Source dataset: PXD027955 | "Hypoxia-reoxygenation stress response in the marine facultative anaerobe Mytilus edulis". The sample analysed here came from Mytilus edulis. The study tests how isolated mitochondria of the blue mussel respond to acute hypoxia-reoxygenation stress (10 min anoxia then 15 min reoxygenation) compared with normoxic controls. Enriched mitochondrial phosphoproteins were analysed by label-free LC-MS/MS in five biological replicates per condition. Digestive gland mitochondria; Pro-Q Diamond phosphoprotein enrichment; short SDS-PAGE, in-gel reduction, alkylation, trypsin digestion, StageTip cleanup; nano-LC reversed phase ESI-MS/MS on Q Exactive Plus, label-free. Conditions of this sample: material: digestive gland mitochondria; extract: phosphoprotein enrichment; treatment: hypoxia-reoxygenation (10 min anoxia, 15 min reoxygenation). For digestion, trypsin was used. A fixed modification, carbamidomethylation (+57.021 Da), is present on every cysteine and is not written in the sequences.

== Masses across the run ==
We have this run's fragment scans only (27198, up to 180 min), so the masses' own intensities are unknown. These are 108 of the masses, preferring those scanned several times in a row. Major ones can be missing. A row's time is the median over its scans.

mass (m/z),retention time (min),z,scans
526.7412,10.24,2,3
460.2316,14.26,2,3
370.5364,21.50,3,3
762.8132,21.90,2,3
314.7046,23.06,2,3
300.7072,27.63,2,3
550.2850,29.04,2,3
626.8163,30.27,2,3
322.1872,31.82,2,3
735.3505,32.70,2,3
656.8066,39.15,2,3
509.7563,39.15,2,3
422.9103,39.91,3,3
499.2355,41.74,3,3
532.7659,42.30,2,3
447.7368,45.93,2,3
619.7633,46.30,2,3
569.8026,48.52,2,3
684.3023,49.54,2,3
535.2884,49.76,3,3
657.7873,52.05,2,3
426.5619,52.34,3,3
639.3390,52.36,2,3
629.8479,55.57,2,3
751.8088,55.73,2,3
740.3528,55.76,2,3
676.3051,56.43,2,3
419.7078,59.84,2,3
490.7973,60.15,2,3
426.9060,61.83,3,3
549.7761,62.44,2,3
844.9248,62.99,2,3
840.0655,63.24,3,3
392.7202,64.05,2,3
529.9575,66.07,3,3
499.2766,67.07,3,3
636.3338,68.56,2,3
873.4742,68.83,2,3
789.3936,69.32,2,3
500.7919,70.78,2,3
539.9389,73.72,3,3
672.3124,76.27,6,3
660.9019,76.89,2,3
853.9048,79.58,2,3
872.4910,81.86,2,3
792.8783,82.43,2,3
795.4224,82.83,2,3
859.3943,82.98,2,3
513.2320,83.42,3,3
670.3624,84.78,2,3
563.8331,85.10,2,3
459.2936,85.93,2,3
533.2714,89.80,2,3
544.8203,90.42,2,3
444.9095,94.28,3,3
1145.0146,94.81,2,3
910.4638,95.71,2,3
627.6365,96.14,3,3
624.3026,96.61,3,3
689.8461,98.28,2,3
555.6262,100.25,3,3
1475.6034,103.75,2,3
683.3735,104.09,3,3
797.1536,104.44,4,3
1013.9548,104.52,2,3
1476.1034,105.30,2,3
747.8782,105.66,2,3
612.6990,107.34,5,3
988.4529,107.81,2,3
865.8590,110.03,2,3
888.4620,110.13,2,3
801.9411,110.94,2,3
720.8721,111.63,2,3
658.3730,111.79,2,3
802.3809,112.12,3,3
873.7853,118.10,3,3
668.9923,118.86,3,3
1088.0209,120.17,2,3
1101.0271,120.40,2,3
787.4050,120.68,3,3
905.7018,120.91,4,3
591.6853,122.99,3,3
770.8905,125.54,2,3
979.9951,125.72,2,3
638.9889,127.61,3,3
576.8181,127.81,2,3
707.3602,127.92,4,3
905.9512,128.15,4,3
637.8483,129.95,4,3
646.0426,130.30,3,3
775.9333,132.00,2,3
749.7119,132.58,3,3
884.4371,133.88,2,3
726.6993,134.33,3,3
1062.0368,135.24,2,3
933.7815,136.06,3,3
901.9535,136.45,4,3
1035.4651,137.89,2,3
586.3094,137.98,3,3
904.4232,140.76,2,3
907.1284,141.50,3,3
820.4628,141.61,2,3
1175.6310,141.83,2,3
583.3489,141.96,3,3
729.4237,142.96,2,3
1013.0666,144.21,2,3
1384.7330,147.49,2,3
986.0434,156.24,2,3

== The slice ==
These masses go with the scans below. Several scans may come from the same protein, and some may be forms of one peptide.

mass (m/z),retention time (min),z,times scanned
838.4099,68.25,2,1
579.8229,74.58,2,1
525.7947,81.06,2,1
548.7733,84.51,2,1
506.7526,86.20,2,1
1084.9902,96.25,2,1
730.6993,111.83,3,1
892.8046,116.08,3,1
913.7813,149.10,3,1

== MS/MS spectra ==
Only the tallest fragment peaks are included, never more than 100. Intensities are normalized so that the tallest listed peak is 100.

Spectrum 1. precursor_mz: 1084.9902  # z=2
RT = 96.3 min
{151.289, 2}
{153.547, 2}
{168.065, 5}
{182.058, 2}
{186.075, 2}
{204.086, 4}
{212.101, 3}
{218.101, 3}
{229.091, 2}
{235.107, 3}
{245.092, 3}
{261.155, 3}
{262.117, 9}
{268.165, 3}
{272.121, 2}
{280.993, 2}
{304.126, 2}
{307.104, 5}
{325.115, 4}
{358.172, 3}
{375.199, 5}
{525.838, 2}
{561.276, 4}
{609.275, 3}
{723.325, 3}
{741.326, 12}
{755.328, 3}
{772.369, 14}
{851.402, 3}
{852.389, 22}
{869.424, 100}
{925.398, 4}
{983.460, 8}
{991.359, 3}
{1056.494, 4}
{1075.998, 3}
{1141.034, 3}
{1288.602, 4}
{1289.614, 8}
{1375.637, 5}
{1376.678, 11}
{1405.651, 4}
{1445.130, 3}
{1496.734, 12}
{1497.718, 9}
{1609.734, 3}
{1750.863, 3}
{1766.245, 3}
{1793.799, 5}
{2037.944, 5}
Interpretation: FNNPSSFSGFTNPPNWNNK (99%)
Explained peaks:
internal-NP	212.101
internal-NN	229.091
internal-SF	235.107
b2-NH3+	245.092
y2+	261.155
b2+	262.117
internal-PSS	272.121
y3-NH3+	358.172
y3+	375.199
y4+	561.276
internal-PPNWN	609.275
y6+	772.369
y7-NH3+	852.389
y7+	869.424
y8+	983.460
y11+	1288.602
y12+	1375.637
y14+	1609.734

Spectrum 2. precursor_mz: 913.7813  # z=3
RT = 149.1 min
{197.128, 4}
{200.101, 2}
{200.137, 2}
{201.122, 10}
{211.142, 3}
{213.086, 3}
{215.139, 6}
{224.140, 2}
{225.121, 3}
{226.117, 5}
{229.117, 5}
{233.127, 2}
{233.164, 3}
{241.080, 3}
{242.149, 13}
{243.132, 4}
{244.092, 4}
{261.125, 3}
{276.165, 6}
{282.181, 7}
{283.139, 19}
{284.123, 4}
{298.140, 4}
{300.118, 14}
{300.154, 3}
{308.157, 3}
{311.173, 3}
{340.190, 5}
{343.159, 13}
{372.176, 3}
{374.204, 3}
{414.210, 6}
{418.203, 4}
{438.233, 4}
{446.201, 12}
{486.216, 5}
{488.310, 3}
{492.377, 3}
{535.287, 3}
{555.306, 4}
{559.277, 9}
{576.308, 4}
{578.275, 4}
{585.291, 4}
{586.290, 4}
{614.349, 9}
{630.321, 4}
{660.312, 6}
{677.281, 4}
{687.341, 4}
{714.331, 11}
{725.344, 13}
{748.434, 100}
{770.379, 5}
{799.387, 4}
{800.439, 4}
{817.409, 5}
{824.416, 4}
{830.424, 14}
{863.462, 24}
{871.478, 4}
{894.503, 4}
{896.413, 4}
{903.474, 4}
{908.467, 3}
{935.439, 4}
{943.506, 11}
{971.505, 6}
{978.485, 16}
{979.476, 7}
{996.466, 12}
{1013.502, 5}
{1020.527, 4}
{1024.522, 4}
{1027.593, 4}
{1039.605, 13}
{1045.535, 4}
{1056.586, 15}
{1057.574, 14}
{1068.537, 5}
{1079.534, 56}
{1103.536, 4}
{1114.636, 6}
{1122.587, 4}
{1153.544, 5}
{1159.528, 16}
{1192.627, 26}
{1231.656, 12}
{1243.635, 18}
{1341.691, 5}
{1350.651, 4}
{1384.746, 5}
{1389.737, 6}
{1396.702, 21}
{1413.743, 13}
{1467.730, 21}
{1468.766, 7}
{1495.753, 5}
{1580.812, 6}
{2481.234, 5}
Interpretation: VDQLEEPGQYIAGFITDDPYLVTR (90%)
Explained peaks:
internal-IT-H2O	197.128
internal-VT	201.122
internal-DP	213.086
internal-IT	215.139
internal-LE-H2O	225.121
internal-PY-CO	233.127
internal-QL	242.149
internal-LE	243.132
internal-DQ	244.092
internal-PY	261.125
y2+	276.165
internal-PGQ	283.139
internal-EPG	284.123
b3+	343.159
internal-LEE	372.176
internal-PYL	374.204
b4-H2O+	438.233
internal-PGQY	446.201
internal-DQLE	486.216
y4+	488.310
b5+	585.291
internal-PGQYIA	630.321
b6+	714.331
y6+	748.434
y7+	863.462
y8+	978.485
b9+	996.466
y18++	1013.502
y9+	1079.534
b10+	1159.528
y10+	1192.627
y12+	1396.702
y13+	1467.730
y14+	1580.812

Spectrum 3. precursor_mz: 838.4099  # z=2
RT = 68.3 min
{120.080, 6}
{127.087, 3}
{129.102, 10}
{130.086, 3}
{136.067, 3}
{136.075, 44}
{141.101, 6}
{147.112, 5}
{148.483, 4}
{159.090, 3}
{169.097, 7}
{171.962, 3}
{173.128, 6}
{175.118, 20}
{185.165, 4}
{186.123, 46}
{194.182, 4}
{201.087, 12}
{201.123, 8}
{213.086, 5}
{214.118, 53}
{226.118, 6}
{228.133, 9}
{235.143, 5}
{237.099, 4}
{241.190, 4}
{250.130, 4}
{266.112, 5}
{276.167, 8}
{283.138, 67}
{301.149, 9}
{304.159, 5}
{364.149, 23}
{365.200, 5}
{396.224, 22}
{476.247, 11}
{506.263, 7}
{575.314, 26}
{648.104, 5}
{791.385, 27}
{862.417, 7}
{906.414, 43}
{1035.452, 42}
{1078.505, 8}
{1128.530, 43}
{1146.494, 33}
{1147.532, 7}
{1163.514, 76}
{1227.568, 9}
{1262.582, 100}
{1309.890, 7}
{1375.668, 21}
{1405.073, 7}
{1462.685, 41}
Interpretation: NVSIVQEDTDVATER (99%)
Explained peaks:
internal-SI-CO	173.128
y1+	175.118
a2+	186.123
internal-SI	201.123
b2+	214.118
internal-VQ	228.133
b3-H2O+	283.138
b3+	301.149
y2+	304.159
b4-H2O+	396.224
y4+	476.247
y5+	575.314
y7+	791.385
y8+	906.414
y9+	1035.452
y10-NH3+	1146.494
y10+	1163.514
y11+	1262.582
y12+	1375.668
y13+	1462.685

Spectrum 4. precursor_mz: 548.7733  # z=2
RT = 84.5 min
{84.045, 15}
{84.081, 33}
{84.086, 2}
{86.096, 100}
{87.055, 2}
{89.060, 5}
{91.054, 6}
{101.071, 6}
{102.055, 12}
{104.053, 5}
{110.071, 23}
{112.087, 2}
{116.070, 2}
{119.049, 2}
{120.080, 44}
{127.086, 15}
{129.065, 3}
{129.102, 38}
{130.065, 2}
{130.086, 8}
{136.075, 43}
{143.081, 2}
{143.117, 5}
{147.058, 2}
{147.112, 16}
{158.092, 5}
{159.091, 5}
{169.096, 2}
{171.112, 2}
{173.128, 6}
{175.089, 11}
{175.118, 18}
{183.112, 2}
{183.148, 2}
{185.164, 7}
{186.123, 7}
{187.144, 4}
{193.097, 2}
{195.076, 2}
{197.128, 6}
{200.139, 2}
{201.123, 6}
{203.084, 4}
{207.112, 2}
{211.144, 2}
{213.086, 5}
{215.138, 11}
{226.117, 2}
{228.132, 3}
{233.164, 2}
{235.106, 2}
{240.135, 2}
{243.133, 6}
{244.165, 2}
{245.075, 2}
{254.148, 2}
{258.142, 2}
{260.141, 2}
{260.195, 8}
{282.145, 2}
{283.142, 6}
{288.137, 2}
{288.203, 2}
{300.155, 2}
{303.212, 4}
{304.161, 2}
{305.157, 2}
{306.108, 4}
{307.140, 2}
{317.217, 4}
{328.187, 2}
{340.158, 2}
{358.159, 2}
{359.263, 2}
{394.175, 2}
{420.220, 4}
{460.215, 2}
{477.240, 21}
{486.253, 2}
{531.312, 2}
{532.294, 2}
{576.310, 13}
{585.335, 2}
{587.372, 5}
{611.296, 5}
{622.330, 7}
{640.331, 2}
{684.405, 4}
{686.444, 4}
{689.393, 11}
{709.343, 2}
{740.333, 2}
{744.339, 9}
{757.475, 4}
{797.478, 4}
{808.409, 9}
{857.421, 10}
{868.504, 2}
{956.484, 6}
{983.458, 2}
Interpretation: KDIEM(ox)M(ox)LGK (98%)
Explained peaks:
immonium E-H2O	84.045
immonium K-NH3	84.081
immonium L/I	86.096
immonium E	102.055
immonium M	104.053
y1-H2O+	129.102
y1-NH3+	130.086
y1+	147.112
y2-H2O+	186.123
b2-H2O+	226.117
y3+	317.217
internal-DIE	358.159
b4+	486.253
y5+	611.296
y6+	740.333

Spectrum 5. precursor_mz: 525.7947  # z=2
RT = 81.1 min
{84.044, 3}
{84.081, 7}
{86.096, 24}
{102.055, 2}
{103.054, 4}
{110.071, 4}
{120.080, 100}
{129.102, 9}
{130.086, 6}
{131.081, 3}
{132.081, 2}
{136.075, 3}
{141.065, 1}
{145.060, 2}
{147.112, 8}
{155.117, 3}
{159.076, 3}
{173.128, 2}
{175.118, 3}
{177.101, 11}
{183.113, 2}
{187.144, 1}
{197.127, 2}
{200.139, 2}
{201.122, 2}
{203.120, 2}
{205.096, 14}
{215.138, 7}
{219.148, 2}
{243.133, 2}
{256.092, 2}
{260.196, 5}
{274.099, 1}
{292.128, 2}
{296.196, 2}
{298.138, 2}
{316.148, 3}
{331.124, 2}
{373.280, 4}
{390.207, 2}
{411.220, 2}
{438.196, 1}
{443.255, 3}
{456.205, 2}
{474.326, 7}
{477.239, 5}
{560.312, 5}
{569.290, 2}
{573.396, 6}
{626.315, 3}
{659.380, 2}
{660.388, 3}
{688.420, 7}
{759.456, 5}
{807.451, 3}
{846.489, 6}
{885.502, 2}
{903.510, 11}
Interpretation: FGSADVTLLK (99%)
Explained peaks:
immonium K-NH3	84.081
immonium L/I	86.096
immonium F	120.080
y1-H2O+	129.102
y1-NH3+	130.086
internal-SA-CO	131.081
internal-SA-H2O	141.065
internal-GS	145.060
y1+	147.112
internal-SA	159.076
internal-VT-CO	173.128
a2+	177.101
internal-VT-H2O	183.113
internal-TL-CO	187.144
internal-TL-H2O	197.127
internal-VT	201.122
b2+	205.096
internal-TL	215.138
y2+	260.196
b3+	292.128
internal-DVT-H2O	298.138
internal-DVT	316.148
internal-GSAD	331.124
y3+	373.280
y9-H2O++	443.255
y4+	474.326
y5+	573.396
y6+	688.420
y7+	759.456
y8+	846.489
y9-H2O+	885.502
y9+	903.510

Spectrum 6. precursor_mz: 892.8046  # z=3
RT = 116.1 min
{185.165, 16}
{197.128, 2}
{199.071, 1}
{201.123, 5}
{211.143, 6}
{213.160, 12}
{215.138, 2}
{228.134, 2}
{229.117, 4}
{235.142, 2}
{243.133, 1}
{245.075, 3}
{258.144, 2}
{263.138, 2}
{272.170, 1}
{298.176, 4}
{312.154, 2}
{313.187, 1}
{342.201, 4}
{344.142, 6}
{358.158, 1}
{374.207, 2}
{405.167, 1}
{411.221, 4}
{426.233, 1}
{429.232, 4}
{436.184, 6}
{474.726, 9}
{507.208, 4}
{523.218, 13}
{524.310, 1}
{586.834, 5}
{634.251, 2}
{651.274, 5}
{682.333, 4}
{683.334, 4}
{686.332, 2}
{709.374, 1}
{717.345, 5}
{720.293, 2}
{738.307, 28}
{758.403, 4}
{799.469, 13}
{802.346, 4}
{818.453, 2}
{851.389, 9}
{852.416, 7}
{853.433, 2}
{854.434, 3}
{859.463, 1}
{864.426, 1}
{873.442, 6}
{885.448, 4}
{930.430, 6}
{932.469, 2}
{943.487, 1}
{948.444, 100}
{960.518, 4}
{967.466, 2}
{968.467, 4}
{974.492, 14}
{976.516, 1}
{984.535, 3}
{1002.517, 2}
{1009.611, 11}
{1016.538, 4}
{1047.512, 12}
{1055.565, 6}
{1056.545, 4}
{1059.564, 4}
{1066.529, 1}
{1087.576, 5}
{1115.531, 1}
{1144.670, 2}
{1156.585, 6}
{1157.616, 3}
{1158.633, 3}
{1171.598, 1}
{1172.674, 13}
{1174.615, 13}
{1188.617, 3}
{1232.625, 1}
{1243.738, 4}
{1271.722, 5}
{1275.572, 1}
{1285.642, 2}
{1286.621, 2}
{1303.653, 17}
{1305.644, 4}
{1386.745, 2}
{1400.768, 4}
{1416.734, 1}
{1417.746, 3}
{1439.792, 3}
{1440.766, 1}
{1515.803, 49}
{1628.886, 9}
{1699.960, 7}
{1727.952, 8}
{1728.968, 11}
Interpretation: VLESITRPIYVEDIVPISQSCEK as its M+1 isotope (99%)
Explained peaks:
a2+	185.165
internal-VP	197.128
internal-SI	201.123
internal-PI	211.143
b2+	213.160
internal-IT	215.138
internal-VE	229.117
internal-YV-CO	235.142
internal-LE	243.133
internal-ED	245.075
y2-H2O+	258.144
internal-YV	263.138
internal-PIS	298.176
b3+	342.201
internal-VED	344.142
internal-EDI	358.158
internal-PIY	374.207
b4-H2O+	411.221
internal-PISQ	426.233
b4+	429.232
y3+	436.184
y8++	474.726
internal-YVED	507.208
y4+	523.218
b5-H2O+	524.310
b10++	586.834
y5-NH3+	634.251
y5+	651.274
internal-PIYVED	717.345
y6-H2O+	720.293
y6+	738.307
b13++	758.403
b7+	799.469
y7+	851.389
y8-H2O+	930.430
y8+	948.444
b9+	1009.611
y9+	1047.512
a10+	1144.670
b10+	1172.674
a11+	1243.738
b11+	1271.722
b12+	1400.768
b13+	1515.803
b14+	1628.886
a15+	1699.960
b15+	1727.952
b15+ iso1	1728.968

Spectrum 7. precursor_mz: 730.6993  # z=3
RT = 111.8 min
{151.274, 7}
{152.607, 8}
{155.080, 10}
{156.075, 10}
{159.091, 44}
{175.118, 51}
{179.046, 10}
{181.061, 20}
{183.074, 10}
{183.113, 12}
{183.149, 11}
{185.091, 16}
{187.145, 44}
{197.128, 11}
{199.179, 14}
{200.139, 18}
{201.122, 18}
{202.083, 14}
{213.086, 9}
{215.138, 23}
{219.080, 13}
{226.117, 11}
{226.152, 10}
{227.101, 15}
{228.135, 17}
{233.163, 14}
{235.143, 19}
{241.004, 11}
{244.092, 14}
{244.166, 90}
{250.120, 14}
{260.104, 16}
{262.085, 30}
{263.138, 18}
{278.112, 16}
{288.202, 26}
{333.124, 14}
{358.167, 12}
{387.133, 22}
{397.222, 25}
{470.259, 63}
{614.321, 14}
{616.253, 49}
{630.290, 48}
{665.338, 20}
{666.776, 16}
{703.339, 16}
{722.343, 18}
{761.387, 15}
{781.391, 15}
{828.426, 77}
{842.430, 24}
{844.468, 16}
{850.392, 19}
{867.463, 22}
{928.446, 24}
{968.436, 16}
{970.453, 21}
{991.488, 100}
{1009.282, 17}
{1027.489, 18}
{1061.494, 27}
Interpretation: NM(ox)APWIIGSNVYVVCPEPK (90%)
Explained peaks:
immonium W	159.091
y2-H2O+	226.152
y2+	244.166
b2+	262.085
b3+	333.124
internal-CPE	387.133
internal-PWI	397.222
y4+	470.259
b5+	616.253
y5+	630.290
b6-CH4SO+	665.338
y7+	828.426
b7+	842.430
y8+	991.488

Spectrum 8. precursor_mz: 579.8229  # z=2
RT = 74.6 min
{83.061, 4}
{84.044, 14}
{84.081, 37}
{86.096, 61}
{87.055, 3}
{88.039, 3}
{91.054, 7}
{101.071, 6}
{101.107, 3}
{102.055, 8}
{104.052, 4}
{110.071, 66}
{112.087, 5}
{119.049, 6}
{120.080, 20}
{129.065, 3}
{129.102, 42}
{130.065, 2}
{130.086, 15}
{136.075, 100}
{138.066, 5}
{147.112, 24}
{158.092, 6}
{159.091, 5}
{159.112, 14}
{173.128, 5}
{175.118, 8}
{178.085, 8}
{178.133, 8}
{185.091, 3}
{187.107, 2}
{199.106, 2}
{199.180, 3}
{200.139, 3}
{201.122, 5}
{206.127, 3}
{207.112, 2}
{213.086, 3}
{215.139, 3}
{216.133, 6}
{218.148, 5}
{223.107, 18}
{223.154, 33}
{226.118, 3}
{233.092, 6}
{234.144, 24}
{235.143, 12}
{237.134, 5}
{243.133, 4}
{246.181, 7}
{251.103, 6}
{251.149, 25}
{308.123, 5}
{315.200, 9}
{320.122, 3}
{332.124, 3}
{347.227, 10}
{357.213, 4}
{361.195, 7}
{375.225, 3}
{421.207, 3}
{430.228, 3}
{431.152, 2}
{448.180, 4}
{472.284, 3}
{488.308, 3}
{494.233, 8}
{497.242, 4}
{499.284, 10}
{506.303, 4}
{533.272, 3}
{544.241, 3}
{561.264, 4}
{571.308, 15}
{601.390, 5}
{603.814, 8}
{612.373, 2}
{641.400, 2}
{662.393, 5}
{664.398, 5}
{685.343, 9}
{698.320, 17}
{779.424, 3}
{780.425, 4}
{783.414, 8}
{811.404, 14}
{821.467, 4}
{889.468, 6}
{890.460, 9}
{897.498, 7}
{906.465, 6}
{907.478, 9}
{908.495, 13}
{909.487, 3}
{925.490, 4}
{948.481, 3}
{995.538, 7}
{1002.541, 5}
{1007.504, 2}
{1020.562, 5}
Interpretation: unidentified

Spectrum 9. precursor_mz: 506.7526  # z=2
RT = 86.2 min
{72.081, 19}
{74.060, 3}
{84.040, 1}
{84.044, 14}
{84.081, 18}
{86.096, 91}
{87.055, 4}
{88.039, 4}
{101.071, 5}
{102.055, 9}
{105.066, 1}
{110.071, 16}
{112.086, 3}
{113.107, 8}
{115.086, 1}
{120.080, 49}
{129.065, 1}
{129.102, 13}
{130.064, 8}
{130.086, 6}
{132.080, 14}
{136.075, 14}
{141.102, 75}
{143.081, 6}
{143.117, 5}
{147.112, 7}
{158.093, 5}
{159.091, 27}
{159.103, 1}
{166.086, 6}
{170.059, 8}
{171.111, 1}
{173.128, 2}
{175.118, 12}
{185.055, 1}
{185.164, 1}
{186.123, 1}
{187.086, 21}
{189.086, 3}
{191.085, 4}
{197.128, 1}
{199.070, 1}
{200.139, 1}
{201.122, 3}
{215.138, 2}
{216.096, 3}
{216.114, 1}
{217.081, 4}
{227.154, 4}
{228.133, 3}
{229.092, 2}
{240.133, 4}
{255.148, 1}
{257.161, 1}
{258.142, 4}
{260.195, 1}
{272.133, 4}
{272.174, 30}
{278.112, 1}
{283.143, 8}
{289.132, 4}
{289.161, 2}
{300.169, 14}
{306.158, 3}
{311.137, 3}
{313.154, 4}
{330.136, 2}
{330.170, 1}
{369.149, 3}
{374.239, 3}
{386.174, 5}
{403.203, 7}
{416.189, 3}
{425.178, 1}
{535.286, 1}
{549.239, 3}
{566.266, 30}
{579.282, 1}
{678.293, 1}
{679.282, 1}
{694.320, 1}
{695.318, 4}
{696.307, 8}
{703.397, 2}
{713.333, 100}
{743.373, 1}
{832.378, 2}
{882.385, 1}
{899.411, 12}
Interpretation: LWFYNNR (99%)
Explained peaks:
immonium L/I	86.096
immonium N	87.055
immonium R-NH3	112.086
immonium F	120.080
immonium Y	136.075
y1-NH3+	158.093
immonium W	159.091
y1+	175.118
internal-NN	229.092
y2-NH3+	272.133
a2+	272.174
internal-YN	278.112
internal-FY-CO	283.143
y2+	289.161
b2+	300.169
internal-FY	311.137
y3-NH3+	386.174
y3+	403.203
internal-FYN	425.178
y4-NH3+	549.239
y4+	566.266
y5-NH3+	696.307
y5+	713.333
y6-NH3+	882.385
y6+	899.411

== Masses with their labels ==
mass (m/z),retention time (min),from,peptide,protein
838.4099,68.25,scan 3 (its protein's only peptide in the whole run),NVSIVQEDTDVATER,ABCA3 (A0A8S3QMJ0) (rests on one peptide)
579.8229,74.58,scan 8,unlabelled,-
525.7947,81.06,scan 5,FGSADVTLLK,"Cell cycle control protein 50A,CDC50 family protein chat-1,ALA-interacting subunit 3,Cell cycle control protein 50B,Cell cycle control protein 50C,ALA-interacting subunit 1 (A0A8S3VNC4)"
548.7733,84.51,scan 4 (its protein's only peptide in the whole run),KDIEM(ox)M(ox)LGK,Transporter (A0A8S3U614) (rests on one peptide)
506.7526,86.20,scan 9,LWFYNNR,Large ribosomal subunit protein uL10m (A0A8S3U6I3)
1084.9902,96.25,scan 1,FNNPSSFSGFTNPPNWNNK,"Cell cycle control protein 50A,CDC50 family protein chat-1,ALA-interacting subunit 3,Cell cycle control protein 50B,Cell cycle control protein 50C,ALA-interacting subunit 1 (A0A8S3VNC4)"
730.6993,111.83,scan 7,NM(ox)APWIIGSNVYVVCPEPK,Large ribosomal subunit protein uL10m (A0A8S3U6I3)
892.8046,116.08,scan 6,VLESITRPIYVEDIVPISQSCEK as its M+1 isotope,Large ribosomal subunit protein uL10m (A0A8S3U6I3)
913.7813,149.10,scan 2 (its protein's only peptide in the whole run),VDQLEEPGQYIAGFITDDPYLVTR,"a variant or close relative of Choline monooxygenase, chloroplastic (A0A8S3QDE2) (rests on one peptide)"

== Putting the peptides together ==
- Scans 1 and 5: 2 peptides of Cell cycle control protein 50A,CDC50 family protein chat-1,ALA-interacting subunit 3,Cell cycle control protein 50B,Cell cycle control protein 50C,ALA-interacting subunit 1 (MEDL_66739, A0A8S3VNC4). These scans cover residues 193-202 and 215-233 of its 902 residues.
- Scans 6, 7 and 9: 3 peptides of Large ribosomal subunit protein uL10m (MEDL_53438, A0A8S3U6I3). These scans cover residues 43-65, 123-129 and 143-161 of its 249 residues.